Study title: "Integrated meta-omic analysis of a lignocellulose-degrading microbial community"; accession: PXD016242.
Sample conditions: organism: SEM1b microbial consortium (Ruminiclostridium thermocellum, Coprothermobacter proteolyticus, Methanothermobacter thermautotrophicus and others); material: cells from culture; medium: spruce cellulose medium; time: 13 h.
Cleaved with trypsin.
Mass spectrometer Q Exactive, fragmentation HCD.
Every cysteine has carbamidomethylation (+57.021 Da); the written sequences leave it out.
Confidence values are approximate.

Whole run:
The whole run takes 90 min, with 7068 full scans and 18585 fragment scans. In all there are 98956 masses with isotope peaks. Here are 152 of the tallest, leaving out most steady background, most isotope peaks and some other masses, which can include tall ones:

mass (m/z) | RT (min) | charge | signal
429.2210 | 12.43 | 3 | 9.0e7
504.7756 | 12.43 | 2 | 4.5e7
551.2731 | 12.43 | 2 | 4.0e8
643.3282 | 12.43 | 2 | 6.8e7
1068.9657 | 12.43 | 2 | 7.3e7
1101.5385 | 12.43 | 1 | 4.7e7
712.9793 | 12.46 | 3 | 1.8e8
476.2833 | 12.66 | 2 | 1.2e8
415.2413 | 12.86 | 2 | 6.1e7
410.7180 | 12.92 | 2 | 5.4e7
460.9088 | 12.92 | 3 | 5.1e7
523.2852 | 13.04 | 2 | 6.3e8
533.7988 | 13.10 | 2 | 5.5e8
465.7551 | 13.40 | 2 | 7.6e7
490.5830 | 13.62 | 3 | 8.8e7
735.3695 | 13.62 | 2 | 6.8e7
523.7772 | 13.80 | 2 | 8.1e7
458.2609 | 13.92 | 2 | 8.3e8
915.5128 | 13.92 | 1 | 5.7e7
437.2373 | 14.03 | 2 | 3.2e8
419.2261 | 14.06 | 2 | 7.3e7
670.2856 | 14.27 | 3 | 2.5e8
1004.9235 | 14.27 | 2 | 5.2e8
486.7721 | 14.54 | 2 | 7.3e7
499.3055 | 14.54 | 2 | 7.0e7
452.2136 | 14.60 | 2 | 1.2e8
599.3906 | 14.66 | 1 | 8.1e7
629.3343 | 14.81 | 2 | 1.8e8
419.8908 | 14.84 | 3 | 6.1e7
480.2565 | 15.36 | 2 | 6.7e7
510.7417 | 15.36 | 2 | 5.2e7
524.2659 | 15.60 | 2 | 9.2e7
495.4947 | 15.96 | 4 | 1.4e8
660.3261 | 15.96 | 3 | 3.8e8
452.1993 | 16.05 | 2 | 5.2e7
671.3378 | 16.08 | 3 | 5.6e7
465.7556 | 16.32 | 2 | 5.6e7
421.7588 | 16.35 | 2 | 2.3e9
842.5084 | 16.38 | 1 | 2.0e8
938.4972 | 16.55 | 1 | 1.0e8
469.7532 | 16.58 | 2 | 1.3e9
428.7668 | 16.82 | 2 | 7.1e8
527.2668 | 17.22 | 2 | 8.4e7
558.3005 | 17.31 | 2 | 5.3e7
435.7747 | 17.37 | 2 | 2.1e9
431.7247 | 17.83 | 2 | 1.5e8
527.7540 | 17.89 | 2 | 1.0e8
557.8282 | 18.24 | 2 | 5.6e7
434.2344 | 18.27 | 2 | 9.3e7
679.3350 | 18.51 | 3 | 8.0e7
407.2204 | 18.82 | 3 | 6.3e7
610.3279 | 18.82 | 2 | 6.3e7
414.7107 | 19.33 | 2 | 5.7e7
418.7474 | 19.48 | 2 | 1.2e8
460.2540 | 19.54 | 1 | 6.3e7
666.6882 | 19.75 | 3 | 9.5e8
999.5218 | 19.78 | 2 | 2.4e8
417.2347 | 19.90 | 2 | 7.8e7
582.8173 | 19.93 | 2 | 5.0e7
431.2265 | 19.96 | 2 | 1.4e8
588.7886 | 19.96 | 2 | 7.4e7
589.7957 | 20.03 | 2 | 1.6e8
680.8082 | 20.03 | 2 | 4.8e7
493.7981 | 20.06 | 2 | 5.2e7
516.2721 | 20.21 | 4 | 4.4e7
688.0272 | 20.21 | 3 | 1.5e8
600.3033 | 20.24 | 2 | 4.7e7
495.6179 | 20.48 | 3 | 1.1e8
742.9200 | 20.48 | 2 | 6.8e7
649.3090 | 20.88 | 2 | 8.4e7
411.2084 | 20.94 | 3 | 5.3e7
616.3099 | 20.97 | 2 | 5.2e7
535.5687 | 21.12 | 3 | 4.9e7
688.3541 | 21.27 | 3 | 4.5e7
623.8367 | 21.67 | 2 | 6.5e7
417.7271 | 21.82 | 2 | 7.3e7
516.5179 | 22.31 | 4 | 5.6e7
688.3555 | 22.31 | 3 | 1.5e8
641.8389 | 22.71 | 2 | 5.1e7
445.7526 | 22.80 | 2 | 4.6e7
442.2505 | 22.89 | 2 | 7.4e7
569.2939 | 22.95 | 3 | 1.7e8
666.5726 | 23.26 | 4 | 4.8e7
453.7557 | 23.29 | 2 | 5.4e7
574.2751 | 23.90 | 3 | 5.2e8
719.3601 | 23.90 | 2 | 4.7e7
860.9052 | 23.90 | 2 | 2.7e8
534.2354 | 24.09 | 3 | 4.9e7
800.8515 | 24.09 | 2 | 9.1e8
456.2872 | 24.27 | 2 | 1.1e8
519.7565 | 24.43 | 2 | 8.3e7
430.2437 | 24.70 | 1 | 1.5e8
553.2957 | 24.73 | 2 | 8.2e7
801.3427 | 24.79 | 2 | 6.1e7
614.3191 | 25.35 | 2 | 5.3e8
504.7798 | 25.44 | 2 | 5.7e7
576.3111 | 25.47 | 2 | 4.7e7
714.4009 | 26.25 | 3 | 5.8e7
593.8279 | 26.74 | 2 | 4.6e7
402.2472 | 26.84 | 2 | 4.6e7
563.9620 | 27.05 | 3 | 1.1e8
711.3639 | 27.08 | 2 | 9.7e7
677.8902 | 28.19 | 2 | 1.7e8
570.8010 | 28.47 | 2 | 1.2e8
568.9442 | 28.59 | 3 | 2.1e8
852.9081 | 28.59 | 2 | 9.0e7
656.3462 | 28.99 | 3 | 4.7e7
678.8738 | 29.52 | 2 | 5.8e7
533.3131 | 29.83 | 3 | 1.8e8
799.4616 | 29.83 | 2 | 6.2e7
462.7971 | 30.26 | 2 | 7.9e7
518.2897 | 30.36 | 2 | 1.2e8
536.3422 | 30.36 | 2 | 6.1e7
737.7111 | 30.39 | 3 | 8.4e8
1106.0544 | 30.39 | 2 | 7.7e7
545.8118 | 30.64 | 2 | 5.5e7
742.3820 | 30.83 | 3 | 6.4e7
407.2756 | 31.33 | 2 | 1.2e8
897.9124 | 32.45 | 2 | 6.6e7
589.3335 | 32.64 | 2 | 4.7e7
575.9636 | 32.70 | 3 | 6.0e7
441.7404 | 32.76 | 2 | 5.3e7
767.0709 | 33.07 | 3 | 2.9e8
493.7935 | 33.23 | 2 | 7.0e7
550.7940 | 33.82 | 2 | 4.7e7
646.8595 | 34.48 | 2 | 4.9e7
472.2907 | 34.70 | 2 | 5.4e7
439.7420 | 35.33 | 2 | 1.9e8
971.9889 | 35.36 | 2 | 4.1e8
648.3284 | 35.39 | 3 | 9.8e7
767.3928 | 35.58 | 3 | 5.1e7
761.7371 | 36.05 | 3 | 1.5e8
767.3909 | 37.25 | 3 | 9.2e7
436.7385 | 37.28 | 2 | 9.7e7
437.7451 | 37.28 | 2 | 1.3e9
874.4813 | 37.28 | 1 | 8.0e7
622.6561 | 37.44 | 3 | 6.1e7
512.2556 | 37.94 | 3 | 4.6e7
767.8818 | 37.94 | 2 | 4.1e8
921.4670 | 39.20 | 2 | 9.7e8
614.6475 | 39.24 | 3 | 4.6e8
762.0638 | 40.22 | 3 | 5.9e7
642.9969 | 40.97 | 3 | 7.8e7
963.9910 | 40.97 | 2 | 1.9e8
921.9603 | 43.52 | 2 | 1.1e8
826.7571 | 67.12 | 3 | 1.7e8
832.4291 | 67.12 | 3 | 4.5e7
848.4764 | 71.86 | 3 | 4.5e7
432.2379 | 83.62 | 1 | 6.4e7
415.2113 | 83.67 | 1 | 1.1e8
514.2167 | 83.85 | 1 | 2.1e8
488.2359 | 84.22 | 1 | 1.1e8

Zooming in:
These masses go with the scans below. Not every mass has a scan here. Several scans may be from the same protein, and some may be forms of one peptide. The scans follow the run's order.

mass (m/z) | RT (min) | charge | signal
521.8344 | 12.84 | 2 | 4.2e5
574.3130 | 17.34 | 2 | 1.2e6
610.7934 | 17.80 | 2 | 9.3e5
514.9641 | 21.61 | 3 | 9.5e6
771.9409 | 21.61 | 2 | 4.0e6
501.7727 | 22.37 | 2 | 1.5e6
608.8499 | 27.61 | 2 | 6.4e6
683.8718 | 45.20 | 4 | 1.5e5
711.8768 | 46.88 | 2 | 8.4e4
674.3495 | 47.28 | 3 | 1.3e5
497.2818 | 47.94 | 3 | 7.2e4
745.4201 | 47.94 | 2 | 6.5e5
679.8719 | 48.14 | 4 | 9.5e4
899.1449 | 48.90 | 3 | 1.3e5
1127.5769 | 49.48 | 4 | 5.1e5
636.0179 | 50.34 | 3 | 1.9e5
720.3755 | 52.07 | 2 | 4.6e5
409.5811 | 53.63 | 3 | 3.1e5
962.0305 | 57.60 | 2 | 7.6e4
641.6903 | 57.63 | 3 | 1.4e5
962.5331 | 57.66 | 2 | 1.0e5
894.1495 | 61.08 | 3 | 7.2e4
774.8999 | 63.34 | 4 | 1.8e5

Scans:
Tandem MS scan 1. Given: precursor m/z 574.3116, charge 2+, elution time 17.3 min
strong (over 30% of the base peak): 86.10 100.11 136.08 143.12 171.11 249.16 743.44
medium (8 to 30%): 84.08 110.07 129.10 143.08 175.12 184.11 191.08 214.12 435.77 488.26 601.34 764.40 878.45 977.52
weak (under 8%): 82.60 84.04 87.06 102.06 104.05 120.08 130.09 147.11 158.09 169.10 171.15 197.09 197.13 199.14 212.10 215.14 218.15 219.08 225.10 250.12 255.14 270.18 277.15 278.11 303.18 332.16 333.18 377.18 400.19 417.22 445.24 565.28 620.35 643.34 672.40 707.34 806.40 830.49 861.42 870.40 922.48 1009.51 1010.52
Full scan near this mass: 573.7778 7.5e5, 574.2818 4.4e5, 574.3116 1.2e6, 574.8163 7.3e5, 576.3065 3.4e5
Top candidate: AVVNYLANQR 90%
Marked peaks: 136.08 is imm. Y, 86.10 is imm. L/I, 143.12 is a2, 171.11 is b2, 249.16 is internal YL-CO, 878.45 is y7, 488.26 is y4, 601.34 is y5, 764.40 is y6, 214.12 is internal VN, 977.52 is y8, 175.12 is y1, 277.15 is internal YL, 417.22 is y3, 278.11 is internal NY, 87.06 is imm. N, 270.18 is b3, 250.12 is internal NY-CO, 377.18 is internal VNY, 643.34 is b6-NH3, 158.09 is y1-NH3, 861.42 is y7-NH3, 84.04 is imm. Q-NH3, 171.15 is internal VV-CO, 303.18 is y2, 400.19 is y3-NH3, 199.14 is internal VV

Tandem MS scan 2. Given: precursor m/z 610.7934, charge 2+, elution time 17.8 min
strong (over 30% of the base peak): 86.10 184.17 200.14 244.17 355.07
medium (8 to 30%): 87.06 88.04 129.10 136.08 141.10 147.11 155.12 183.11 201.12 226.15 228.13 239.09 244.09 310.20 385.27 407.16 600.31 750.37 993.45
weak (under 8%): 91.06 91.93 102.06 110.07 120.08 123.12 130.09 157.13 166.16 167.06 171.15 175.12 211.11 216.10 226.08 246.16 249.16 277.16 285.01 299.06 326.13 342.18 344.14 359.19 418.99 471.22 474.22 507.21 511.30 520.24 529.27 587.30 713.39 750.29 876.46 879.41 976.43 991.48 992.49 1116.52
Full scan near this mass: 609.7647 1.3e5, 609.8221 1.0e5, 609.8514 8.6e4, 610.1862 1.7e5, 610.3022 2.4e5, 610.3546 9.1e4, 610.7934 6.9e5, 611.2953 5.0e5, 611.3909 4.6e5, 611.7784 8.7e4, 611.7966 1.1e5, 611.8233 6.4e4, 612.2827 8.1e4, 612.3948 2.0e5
Top candidate: NINEYIDDPK 99%
Marked peaks: 200.14 is a2, 244.17 is y2, 86.10 is imm. L/I, 136.08 is imm. Y, 88.04 is imm. D, 993.45 is y8, 129.10 is y1-H2O, 228.13 is b2, 407.16 is internal NEY, 244.09 is internal NE, 147.11 is y1, 226.15 is y2-H2O, 87.06 is a1, 750.37 is y6, 474.22 is y4, 507.21 is internal YIDD, 211.11 is b2-NH3, 879.41 is y7, 587.30 is y5, 130.09 is y1-NH3, 249.16 is internal YI-CO, 359.19 is y3, 102.06 is imm. E, 344.14 is internal IDD, 226.08 is internal NE-H2O, 216.10 is internal NE-CO, 976.43 is y8-NH3, 342.18 is b3, 520.24 is internal INEY, 277.16 is internal YI, 471.22 is b4

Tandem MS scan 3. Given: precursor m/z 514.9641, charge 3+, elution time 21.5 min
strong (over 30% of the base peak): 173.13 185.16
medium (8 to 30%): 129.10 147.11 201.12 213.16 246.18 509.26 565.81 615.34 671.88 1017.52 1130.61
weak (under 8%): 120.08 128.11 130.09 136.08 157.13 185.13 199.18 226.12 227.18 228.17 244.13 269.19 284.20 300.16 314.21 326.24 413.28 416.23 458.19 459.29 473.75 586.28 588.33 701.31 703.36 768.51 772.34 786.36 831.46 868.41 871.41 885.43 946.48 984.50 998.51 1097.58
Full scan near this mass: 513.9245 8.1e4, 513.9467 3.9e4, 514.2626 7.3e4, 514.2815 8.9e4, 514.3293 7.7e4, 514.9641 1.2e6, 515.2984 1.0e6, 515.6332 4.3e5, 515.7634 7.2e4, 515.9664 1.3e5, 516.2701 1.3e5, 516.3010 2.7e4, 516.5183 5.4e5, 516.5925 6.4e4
Top candidate: SLIVIAAKD(+14.02)ENVEK 15%; or SLIVIAAKDE(+14.02)NVEK 10%; or SLIVIAAKDENVE(+14.02)K 10%
Marked peaks (top candidate): 173.13 is a2, 185.16 is internal IV-CO, 201.12 is b2, 213.16 is internal IV, 565.81 is y10++, 615.34 is y11++, 129.10 is y1-H2O, 671.88 is y12++, 147.11 is y1, 1017.52 is y9, 509.26 is y9++, 1130.61 is y10, 130.09 is y1-NH3, 946.48 is y8, 314.21 is b3, 326.24 is internal LIV, 473.75 is y8++, 199.18 is internal LI-CO, 157.13 is internal IA-CO, 185.13 is internal IA, 227.18 is internal LI, 284.20 is internal VIA, 413.28 is b4

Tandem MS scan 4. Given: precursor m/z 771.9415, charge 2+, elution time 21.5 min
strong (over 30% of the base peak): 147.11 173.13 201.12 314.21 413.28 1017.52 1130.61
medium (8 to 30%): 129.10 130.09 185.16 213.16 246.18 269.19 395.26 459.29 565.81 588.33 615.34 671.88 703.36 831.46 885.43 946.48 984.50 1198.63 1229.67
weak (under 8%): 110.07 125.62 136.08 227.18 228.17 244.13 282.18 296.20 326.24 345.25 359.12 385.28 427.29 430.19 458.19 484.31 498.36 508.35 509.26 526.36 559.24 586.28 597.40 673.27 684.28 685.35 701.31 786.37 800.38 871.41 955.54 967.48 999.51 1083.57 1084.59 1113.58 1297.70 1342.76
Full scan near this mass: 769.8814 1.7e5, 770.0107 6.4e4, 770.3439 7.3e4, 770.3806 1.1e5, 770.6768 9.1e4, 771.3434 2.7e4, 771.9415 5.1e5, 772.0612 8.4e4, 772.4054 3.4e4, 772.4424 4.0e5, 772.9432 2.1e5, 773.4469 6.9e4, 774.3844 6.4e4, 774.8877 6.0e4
Top candidate: SLIVIAAKD(+14.02)ENVEK 15%; or SLIVIAAKDENVE(+14.02)K 10%; or SLIVIAAKDE(+14.02)NVEK 10%; or SLIVIAAK(+14.02)DENEVK 5%
Marked peaks (top candidate): 314.21 is b3, 201.12 is b2, 173.13 is a2, 1017.52 is y9, 1130.61 is y10, 413.28 is b4, 147.11 is y1, 1229.67 is y11, 129.10 is y1-H2O, 946.48 is y8, 213.16 is internal IV, 185.16 is internal IV-CO, 565.81 is y10++, 130.09 is y1-NH3, 615.34 is y11++, 671.88 is y12++, 395.26 is b4-H2O, 385.28 is a4, 1342.76 is y12, 526.36 is b5, 509.26 is y9++, 296.20 is b3-H2O, 326.24 is internal LIV, 508.35 is b5-H2O, 227.18 is internal LI, 999.51 is y9-H2O, 1113.58 is y10-NH3, 597.40 is b6, 498.36 is a5

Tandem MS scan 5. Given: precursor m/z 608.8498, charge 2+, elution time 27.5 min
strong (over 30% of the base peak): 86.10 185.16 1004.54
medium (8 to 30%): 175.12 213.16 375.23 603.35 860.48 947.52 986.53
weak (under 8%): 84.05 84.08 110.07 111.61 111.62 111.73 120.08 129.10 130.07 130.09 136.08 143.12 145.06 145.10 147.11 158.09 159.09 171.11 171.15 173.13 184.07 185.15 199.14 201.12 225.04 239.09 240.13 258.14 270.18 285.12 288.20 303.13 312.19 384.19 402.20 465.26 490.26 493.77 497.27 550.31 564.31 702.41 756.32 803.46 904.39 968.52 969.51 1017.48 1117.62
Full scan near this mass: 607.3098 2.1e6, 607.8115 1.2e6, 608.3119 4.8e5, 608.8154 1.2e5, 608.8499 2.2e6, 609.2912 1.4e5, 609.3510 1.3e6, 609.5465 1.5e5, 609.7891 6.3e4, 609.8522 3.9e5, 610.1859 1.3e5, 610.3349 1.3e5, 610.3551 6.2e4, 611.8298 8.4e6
Top candidate: VIGSGTVLDSIR 99%
Marked peaks: 185.16 is a2, 1004.54 is y10, 86.10 is imm. L/I, 213.16 is b2, 375.23 is y3, 603.35 is y5, 860.48 is y8, 175.12 is y1, 986.53 is y10-H2O, 947.52 is y9, 702.41 is y6, 490.26 is y4, 270.18 is b3, 803.46 is y7, 1117.62 is y11, 171.11 is internal IG, 145.06 is internal GS, 201.12 is internal TV, 258.14 is internal IGS, 240.13 is internal IGS-H2O, 493.77 is y10-H2O++, 173.13 is internal TV-CO, 288.20 is y2, 497.27 is b6-H2O, 550.31 is y11-H2O++, 465.26 is y9-H2O++, 303.13 is internal GSGT, 158.09 is y1-NH3, 143.12 is internal IG-CO

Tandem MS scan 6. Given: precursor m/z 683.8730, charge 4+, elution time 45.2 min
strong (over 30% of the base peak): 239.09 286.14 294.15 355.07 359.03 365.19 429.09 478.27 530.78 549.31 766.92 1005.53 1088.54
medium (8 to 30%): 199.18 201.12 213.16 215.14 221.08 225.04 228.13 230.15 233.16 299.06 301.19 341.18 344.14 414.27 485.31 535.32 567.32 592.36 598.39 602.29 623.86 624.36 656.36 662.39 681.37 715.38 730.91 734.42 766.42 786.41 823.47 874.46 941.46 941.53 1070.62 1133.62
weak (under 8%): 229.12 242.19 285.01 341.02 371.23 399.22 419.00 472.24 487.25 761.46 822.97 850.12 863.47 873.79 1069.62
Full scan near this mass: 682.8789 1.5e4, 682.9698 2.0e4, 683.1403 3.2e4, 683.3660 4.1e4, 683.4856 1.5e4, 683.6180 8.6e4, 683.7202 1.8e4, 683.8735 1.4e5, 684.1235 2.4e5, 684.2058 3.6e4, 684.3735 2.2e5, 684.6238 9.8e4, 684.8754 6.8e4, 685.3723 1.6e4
Top candidate: LASTNPDKNFIAVDIKDEVLALAM(+15.99)K 99%
Marked peaks: 365.19 is y3, 766.92 is y14++ isotope, 1088.54 is b10, 549.31 is y5, 478.27 is y4, 1005.53 is y9, 294.15 is y2, 286.14 is internal AVD, 766.42 is y14++, 734.42 is y14-CH4SO++, 662.39 is y6, 414.27 is y4-CH4SO, 301.19 is y3-CH4SO, 730.91 is y13++, 485.31 is y5-CH4SO, 602.29 is internal PDKNF, 598.39 is y6-CH4SO, 624.36 is y11++ isotope, 681.37 is y12++, 941.53 is y9-CH4SO, 341.18 is internal PDK, 941.46 is b9, 715.38 is internal PDKNFI, 344.14 is internal DEV, 535.32 is y10-CH4SO++, 567.32 is y10++, 1133.62 is y10, 623.86 is y11++, 823.47 is y15++ isotope, 230.15 is y2-CH4SO, 1069.62 is y10-CH4SO, 761.46 is y7, 487.25 is b5, 850.12 is y23+++, 873.79 is y24+++, 472.24 is internal DIKD, 822.97 is y15++, 399.22 is internal IAVD

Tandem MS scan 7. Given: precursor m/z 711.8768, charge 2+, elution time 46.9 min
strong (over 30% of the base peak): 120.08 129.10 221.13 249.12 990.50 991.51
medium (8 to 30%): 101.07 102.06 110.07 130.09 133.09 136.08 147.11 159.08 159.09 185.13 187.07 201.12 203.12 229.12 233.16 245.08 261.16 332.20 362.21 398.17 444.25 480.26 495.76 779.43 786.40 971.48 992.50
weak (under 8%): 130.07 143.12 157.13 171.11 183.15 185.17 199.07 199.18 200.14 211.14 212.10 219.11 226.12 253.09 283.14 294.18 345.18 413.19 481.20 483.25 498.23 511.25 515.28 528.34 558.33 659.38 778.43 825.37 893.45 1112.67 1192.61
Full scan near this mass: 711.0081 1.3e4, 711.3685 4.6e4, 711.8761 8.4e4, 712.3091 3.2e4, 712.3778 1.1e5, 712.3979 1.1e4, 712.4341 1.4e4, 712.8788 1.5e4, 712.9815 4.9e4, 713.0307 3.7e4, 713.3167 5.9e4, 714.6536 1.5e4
Top candidate: TFLAPN(+0.98)GQIWFK 98%
Marked peaks: 249.12 is b2, 221.13 is a2, 120.08 is imm. F, 129.10 is y1-H2O, 991.51 is y8 isotope, 990.50 is y8, 362.21 is b3, 147.11 is y1, 233.16 is internal FL-CO, 130.09 is y1-NH3, 495.76 is y8++, 261.16 is internal FL, 480.26 is y3, 159.09 is imm. W, 332.20 is internal FLA, 185.13 is internal LA, 398.17 is internal PN(+0.98)GQ, 101.07 is imm. Q, 778.43 is y6, 294.18 is y2, 893.45 is y7, 157.13 is internal LA-CO, 511.25 is internal PN(+0.98)GQI

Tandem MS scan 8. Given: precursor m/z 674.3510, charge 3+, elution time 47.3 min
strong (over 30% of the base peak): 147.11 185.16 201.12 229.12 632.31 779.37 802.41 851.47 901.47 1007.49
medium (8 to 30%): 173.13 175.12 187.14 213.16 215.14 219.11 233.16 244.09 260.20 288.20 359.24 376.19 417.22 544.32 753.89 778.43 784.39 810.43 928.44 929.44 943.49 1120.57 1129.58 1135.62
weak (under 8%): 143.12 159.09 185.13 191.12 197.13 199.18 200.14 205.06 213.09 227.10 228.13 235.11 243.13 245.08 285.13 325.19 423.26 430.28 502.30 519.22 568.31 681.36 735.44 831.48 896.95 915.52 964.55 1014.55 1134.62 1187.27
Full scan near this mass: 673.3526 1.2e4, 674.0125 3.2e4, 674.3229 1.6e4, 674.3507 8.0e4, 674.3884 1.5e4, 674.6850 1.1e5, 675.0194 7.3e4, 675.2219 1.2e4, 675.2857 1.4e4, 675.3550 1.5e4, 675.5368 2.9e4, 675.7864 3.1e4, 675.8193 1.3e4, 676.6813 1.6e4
Top candidate: KGM(+15.99)ADIFLDIVEENAALR 99%
Marked peaks: 802.41 is y7, 1007.49 is b9, 901.47 is y8, 229.12 is internal DI, 185.16 is internal IV-CO, 632.31 is b6, 201.12 is internal DI-CO, 779.37 is b7, 175.12 is y1, 544.32 is y5, 359.24 is y3, 1120.57 is b10, 376.19 is internal DIF, 943.49 is b9-CH4SO, 1129.58 is y10, 213.16 is internal IV, 784.39 is y7-H2O, 288.20 is y2, 244.09 is internal EN, 185.13 is internal AL, 568.31 is b6-CH4SO, 1014.55 is y9, 519.22 is b5, 430.28 is y4, 205.06 is internal GM(+15.99)

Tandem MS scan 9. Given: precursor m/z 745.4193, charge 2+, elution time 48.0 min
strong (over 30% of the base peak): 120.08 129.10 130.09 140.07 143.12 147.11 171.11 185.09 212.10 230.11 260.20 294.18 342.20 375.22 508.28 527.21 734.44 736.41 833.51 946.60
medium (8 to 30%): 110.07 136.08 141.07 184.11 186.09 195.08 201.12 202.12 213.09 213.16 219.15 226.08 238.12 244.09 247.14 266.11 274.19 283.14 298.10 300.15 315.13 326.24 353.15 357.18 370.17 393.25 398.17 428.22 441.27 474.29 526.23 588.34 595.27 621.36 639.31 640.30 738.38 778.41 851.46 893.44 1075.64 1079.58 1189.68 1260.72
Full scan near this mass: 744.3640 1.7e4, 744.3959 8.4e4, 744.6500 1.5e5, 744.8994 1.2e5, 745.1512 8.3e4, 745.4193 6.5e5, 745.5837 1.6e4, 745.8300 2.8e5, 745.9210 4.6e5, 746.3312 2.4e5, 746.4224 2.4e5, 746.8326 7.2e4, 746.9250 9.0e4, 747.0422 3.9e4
Top candidate: QTANELVLIDVFK 99%
Marked peaks: 147.11 is y1, 527.21 is b5-NH3, 734.44 is y6, 294.18 is y2, 833.51 is y7, 120.08 is imm. F, 508.28 is y4, 129.10 is y1-H2O, 736.41 is parent-H2O++, 230.11 is b2, 946.60 is y8, 130.09 is y1-NH3, 212.10 is b2-H2O, 342.20 is internal ELV, 244.09 is internal NE, 621.36 is y5, 393.25 is y3, 186.09 is internal AN, 398.17 is b4-NH3, 202.12 is a2, 1260.72 is y11, 1079.58 is b10-H2O, 441.27 is internal VLID, 213.09 is b2-NH3, 213.16 is internal LV, 283.14 is b3-H2O, 738.38 is b7-H2O, 357.18 is internal NEL, 851.46 is b8-H2O, 1075.64 is y9, 526.23 is b5-H2O, 639.31 is b6-H2O, 247.14 is internal VF, 315.13 is internal ANE, 1189.68 is y10, 640.30 is b6-NH3, 219.15 is internal VF-CO, 428.22 is internal ANEL, 226.08 is internal NE-H2O, 326.24 is internal LVL

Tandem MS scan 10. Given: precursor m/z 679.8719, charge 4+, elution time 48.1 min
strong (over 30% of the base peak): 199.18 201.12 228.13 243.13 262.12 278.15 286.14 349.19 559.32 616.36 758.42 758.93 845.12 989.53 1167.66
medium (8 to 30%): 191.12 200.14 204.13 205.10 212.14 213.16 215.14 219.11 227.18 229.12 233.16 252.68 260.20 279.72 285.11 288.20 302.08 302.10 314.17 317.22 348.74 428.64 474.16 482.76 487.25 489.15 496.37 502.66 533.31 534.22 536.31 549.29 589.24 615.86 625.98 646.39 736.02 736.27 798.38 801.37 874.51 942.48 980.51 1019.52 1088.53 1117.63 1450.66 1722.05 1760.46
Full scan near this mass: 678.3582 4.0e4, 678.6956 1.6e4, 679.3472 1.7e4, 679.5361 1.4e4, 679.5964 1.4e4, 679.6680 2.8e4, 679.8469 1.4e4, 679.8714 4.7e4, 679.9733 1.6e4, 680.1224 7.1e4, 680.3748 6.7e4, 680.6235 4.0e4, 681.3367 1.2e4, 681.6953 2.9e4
Against scan 6, this peptide measures about 16.00 Da lighter. Recurring here: that scan's b5 and b10. Shifted by that mass: that scan's y3 to 349.19, y5 to 533.31, y6 to 646.39, y9 to 989.53, y10 to 1117.63.
Top candidate: LASTNPDKNFIAVDIKDEVLALAMK 90%
Marked peaks: 989.53 is y9, 758.93 is y14++ isotope, 758.42 is y14++, 559.32 is y10++, 286.14 is internal AVD, 616.36 is y11++ isotope, 278.15 is y2, 349.19 is y3, 646.39 is y6, 874.51 is y8, 1117.63 is y10, 615.86 is y11++, 1088.53 is b10, 487.25 is b5, 533.31 is y5

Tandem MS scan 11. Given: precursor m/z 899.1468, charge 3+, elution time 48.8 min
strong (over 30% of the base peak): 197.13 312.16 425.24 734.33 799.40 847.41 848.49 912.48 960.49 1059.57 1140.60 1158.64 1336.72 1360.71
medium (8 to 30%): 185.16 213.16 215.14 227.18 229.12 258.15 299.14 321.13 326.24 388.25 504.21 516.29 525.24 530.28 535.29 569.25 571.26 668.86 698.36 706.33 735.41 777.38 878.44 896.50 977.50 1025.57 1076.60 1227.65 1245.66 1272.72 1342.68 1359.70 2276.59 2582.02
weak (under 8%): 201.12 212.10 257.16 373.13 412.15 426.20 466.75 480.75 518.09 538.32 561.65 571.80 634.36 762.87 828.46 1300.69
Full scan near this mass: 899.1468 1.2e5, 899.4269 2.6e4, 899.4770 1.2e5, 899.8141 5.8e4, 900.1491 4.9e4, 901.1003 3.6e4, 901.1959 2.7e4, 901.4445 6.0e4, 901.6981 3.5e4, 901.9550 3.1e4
Top candidate: YYNHGVILVVSNPVDIITYM(+15.99)IQK 99%
Marked peaks: 1059.57 is b9, 312.16 is internal PVD, 960.49 is b8, 847.41 is b7, 1140.60 is y9, 799.40 is y6, 912.48 is y7, 1158.64 is b10, 734.33 is b6, 425.24 is internal PVDI, 197.13 is internal PV, 848.49 is y7-CH4SO, 1336.72 is y11, 1360.71 is b12 isotope, 1359.70 is b12, 1076.60 is y9-CH4SO, 535.29 is y4, 1025.57 is y8, 185.16 is internal VI-CO, 258.15 is y2-NH3, 530.28 is b9++, 388.25 is y3, 735.41 is y6-CH4SO, 698.36 is y5, 213.16 is internal VI, 227.18 is internal IL, 326.24 is internal VIL, 1342.68 is b12-NH3, 1272.72 is y11-CH4SO, 706.33 is a6, 215.14 is internal IT, 1227.65 is b11-H2O, 668.86 is y11++, 229.12 is internal DI, 299.14 is a2, 525.24 is internal ITYM(+15.99), 1245.66 is b11, 412.15 is internal TYM(+15.99), 634.36 is y5-CH4SO, 426.20 is internal NPVD, 538.32 is internal PVDII, 201.12 is internal DI-CO, 480.75 is b8++, 212.10 is internal NP, 257.16 is y2-H2O

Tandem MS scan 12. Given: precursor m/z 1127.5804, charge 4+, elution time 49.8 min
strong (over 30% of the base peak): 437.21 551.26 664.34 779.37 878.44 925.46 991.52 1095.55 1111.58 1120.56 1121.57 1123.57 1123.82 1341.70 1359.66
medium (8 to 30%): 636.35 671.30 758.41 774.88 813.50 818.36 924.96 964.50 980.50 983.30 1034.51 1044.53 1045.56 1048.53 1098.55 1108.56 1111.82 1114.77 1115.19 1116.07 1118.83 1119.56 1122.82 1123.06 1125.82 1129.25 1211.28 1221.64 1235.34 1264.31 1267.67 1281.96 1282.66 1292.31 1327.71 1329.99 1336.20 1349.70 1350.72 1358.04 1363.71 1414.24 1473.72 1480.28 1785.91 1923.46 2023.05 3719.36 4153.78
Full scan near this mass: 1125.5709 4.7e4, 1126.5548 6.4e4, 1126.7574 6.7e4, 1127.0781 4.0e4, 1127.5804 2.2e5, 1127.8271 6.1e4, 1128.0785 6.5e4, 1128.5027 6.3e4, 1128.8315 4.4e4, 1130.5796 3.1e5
Top candidate: LGEHNIDVLEGNEQFINAAKIITH(+15.99)PNFNGNTLDNDIM(+15.99)LIK 15%; or LGEHNIDVLEGNEQFINAAKIITHP(+15.99)NFNGNTLDNDIM(+15.99)LIK 15%
Marked peaks (top candidate): 878.44 is b8, 551.26 is b5, 664.34 is b6, 991.52 is b9, 437.21 is b4, 1341.70 is y24-NH3++, 779.37 is b7, 1121.57 is b10 isotope, 1120.56 is b10, 1281.96 is y34+++, 1292.31 is b35+++, 1480.28 is y26++, 1123.06 is parent-H2O++++, 1329.99 is b36+++, 636.35 is a6, 774.88 is b14++

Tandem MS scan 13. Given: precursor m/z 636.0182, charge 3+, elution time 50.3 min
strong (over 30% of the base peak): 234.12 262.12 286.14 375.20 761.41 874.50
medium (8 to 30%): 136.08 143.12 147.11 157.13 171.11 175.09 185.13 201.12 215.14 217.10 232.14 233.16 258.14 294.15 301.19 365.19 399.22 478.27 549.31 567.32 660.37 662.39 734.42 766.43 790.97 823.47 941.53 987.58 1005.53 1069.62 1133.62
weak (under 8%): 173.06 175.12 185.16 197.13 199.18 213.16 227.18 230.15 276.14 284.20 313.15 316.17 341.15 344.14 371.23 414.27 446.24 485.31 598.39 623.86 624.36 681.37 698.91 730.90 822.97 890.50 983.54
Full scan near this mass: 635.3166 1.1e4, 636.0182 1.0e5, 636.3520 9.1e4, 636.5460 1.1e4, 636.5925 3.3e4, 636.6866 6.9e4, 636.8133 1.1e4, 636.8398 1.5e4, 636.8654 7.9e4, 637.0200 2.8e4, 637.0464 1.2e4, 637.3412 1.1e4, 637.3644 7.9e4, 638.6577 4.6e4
Relative to scan 6, this peptide measures about 826.43 Da lighter. The peaks in common include that scan's y9, y10, y10++, y11++, y12++, y13++, y14++ and y15++.
Top candidate: NFIAVDIKDEVLALAM(+15.99)K 99%
Marked peaks: 234.12 is a2, 286.14 is internal AVD, 262.12 is b2, 375.20 is b3, 399.22 is internal IAVD, 766.43 is y14++, 294.15 is y2, 1005.53 is y9, 147.11 is y1, 549.31 is y5, 790.97 is y15-CH4SO++, 734.42 is y14-CH4SO++, 365.19 is y3, 941.53 is y9-CH4SO, 1069.62 is y10-CH4SO, 662.39 is y6, 823.47 is y15++ isotope, 1133.62 is y10, 301.19 is y3-CH4SO, 567.32 is y10++, 478.27 is y4, 485.31 is y5-CH4SO, 822.97 is y15++, 598.39 is y6-CH4SO, 624.36 is y11++ isotope, 623.86 is y11++, 414.27 is y4-CH4SO, 230.15 is y2-CH4SO, 284.20 is internal IAV, 730.90 is y13++, 890.50 is y8, 276.14 is y2-H2O, 681.37 is y12++, 446.24 is b4, 698.91 is y13-CH4SO++, 344.14 is internal DEV

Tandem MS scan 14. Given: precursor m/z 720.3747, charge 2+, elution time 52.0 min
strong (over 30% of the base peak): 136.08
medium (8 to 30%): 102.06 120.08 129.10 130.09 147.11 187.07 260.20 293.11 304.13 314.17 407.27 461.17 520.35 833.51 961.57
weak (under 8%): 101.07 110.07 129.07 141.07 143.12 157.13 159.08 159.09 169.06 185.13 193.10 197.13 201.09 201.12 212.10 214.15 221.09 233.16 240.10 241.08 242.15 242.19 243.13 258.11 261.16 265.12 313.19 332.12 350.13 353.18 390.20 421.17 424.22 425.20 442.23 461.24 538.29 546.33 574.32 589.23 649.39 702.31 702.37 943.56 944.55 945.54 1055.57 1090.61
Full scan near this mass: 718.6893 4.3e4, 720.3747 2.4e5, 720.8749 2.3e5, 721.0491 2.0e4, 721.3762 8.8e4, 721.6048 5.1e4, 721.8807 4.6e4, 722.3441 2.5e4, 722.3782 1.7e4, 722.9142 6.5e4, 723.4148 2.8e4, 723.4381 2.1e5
Top candidate: EGYEQLAEIFLK 99%
Marked peaks: 136.08 is imm. Y, 147.11 is y1, 833.51 is y7, 407.27 is y3, 102.06 is a1, 293.11 is internal YE, 260.20 is y2, 120.08 is imm. F, 520.35 is y4, 314.17 is internal LAE, 129.10 is y1-H2O, 187.07 is b2, 130.09 is y1-NH3, 961.57 is y8, 461.17 is b4-H2O, 332.12 is b3-H2O, 1090.61 is y9, 240.10 is internal EQ-H2O, 944.55 is y8-NH3, 258.11 is internal EQ, 169.06 is b2-H2O, 350.13 is b3, 649.39 is y5, 193.10 is internal GY-CO, 461.24 is internal AEIF, 201.09 is internal AE, 261.16 is internal IF, 265.12 is internal YE-CO, 101.07 is imm. Q, 442.23 is internal EQLA, 185.13 is internal LA, 221.09 is internal GY, 159.08 is a2, 421.17 is internal YEQ, 242.19 is y2-H2O, 243.13 is internal EI, 589.23 is b5-H2O, 242.15 is internal QL, 943.56 is y8-H2O, 157.13 is internal LA-CO, 214.15 is internal QL-CO, 390.20 is internal EIF, 233.16 is internal IF-CO, 313.19 is internal QLA, 702.31 is b6-H2O

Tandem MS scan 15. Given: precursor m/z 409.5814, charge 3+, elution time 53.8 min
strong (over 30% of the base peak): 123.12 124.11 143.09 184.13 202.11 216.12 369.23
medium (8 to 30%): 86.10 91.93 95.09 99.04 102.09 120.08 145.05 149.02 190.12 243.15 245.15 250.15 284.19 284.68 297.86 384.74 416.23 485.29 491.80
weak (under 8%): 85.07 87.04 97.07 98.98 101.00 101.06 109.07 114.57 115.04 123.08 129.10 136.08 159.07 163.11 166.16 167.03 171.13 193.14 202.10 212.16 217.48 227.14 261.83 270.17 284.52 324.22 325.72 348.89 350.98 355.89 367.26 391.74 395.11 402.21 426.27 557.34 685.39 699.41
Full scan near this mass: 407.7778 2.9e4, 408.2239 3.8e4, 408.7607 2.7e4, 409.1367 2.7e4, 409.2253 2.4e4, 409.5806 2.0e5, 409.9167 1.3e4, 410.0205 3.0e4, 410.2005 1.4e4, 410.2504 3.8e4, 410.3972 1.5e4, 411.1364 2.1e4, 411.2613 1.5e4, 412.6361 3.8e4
Top candidate: no reliable match

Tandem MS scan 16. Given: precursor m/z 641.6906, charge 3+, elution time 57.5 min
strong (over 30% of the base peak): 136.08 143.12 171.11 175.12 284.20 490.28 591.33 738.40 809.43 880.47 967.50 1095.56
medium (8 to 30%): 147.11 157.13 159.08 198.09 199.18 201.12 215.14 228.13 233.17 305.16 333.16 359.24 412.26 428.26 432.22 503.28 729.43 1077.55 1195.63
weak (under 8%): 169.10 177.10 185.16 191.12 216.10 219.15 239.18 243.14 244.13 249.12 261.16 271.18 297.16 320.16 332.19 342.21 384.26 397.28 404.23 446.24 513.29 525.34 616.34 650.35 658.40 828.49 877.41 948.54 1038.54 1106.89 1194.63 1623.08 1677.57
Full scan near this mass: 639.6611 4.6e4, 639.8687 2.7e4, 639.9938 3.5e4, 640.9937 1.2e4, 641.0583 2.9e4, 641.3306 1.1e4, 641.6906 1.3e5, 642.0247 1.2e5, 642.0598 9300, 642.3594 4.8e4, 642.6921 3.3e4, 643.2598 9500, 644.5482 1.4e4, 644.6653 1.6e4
Top candidate: VAIIGAGFVGASAAFTMALR 99%
Marked peaks: 738.40 is y6, 809.43 is y7, 591.33 is y5, 171.11 is b2, 1095.56 is y11, 143.12 is a2, 175.12 is y1, 284.20 is b3, 490.28 is y4, 967.50 is y9, 880.47 is y8, 729.43 is b8, 359.24 is y3, 1077.55 is y11-H2O, 333.16 is internal GAGF, 159.08 is internal AS, 198.09 is internal GAS-H2O, 228.13 is internal VGA, 432.22 is y8-NH3++, 320.16 is internal AFT, 1038.54 is y10, 1194.63 is y12, 525.34 is b6, 271.18 is y2-NH3, 828.49 is b9, 342.21 is y3-NH3, 216.10 is internal GAS, 249.12 is internal FT, 397.28 is b4

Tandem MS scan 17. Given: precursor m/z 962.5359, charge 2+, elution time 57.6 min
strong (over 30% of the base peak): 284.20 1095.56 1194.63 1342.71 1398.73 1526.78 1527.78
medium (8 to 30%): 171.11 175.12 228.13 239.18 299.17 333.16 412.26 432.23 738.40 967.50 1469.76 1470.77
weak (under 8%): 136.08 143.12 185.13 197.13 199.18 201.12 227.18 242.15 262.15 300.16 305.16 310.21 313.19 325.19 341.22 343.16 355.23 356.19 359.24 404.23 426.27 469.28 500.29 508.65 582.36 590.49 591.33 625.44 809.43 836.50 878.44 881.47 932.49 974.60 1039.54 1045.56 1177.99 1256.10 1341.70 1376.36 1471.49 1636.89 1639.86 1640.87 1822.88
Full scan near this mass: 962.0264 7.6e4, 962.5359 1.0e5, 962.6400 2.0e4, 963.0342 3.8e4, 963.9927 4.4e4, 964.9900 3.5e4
Top candidate: VAIIGAGFVGASAAFTMALR isolated at M+1 99%
Marked peaks: 1095.56 is y11, 1527.78 is y16 isotope, 1194.63 is y12, 1398.73 is y14, 284.20 is b3, 1526.78 is y16, 1342.71 is y13 isotope, 171.11 is b2, 967.50 is y9, 299.17 is internal IGAG, 175.12 is y1, 1470.77 is y15 isotope, 1469.76 is y15, 228.13 is internal VGA, 333.16 is internal GAGF, 738.40 is y6, 242.15 is internal IGA, 1341.70 is y13, 1640.87 is y17 isotope, 809.43 is y7, 199.18 is internal II-CO, 1639.86 is y17, 582.36 is b7, 359.24 is y3, 143.12 is a2, 227.18 is internal II, 355.23 is internal AIIG, 591.33 is y5, 185.13 is internal AI

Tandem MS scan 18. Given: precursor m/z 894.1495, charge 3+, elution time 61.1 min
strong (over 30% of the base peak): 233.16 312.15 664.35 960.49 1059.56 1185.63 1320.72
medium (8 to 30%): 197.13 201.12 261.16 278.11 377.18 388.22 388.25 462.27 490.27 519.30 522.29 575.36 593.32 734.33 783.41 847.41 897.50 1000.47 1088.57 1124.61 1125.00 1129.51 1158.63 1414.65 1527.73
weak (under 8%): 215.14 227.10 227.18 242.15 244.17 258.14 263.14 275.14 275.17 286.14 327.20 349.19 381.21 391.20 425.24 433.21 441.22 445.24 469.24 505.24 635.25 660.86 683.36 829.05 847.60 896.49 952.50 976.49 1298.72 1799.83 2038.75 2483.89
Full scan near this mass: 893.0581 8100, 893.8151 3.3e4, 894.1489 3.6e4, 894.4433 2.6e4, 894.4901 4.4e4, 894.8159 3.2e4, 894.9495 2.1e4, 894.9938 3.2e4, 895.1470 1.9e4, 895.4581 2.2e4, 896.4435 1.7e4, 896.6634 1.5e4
Top candidate: YYNHGVILVVSNPVDIITYMIQK isolated at M+1 98%
Marked peaks: 960.49 is b8, 312.15 is internal PVD, 1059.56 is b9, 1320.72 is y11, 847.41 is b7, 783.41 is y6, 1124.61 is y9, 1158.63 is b10, 734.33 is b6, 519.30 is y4, 897.50 is y7 isotope, 388.25 is y3, 896.49 is y7, 660.86 is y11++, 635.25 is b5, 258.14 is y2-NH3, 425.24 is internal PVDI, 275.17 is y2

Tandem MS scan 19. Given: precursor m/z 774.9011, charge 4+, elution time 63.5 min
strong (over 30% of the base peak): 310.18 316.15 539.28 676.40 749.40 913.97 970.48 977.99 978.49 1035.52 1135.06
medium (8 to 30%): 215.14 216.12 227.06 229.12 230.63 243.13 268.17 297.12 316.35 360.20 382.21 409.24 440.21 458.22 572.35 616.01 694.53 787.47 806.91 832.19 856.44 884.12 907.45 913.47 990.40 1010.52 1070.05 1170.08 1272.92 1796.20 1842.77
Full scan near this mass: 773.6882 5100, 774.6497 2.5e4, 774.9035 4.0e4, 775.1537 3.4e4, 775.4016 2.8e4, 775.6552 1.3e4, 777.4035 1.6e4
Top candidate: no confident match

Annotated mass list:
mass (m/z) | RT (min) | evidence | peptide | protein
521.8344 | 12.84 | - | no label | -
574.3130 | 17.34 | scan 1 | AVVNYLANQR | rplD
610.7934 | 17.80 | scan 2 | NINEYIDDPK | ldh
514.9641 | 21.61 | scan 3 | SLIVIAAKD(+14.02)ENVEK (only a guess) | rplD, if the peptide is right
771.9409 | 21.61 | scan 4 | SLIVIAAKD(+14.02)ENVEK (only a guess) | rplD, if the peptide is right
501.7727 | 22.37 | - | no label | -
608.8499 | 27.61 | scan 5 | VIGSGTVLDSIR | ldh
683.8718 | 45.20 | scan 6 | LASTNPDKNFIAVDIKDEVLALAM(+15.99)K | trmB
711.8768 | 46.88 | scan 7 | TFLAPN(+0.98)GQIWFK | trmB
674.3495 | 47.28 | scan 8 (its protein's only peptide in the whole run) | KGM(+15.99)ADIFLDIVEENAALR | Type II secretion system protein GspF domain-containing protein (A3DD36) (rests on one peptide)
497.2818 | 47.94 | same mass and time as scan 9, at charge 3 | QTANELVLIDVFK | ldh
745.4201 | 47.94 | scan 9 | QTANELVLIDVFK | ldh
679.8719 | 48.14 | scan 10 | LASTNPDKNFIAVDIKDEVLALAMK | trmB
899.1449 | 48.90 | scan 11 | YYNHGVILVVSNPVDIITYM(+15.99)IQK | ldh
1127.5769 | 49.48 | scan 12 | LGEHNIDVLEGNEQFINAAKIITH(+15.99)PNFNGNTLDNDIM(+15.99)LIK (only a guess) | Trypsin (P00761) of Sus scrofa, a contaminant, if the peptide is right
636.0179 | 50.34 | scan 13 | NFIAVDIKDEVLALAM(+15.99)K | trmB
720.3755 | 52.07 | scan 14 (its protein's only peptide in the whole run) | EGYEQLAEIFLK | rbr (rests on one peptide)
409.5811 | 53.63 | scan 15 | no label | -
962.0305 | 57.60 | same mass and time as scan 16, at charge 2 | VAIIGAGFVGASAAFTMALR | ldh
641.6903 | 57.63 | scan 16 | VAIIGAGFVGASAAFTMALR | ldh
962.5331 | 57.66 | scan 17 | VAIIGAGFVGASAAFTMALR isolated at M+1 | ldh
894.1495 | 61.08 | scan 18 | YYNHGVILVVSNPVDIITYMIQK isolated at M+1 | ldh
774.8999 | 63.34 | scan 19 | no label | -

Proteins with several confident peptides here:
- Scans 2, 5, 9, 11, 16, 17 and 18: 5 peptides of L-lactate dehydrogenase (ldh, A3DCA4, Acetivibrio thermocellus). These scans cover residues 10-42, 113-135, 144-155 and 196-205 of its 318 residues.
- Scans 6, 7, 10 and 13: 3 peptides of tRNA (guanine-N(7)-)-methyltransferase (trmB, A3DBL4, Acetivibrio thermocellus). These scans cover residues 55-79 and 147-158 of its 218 residues.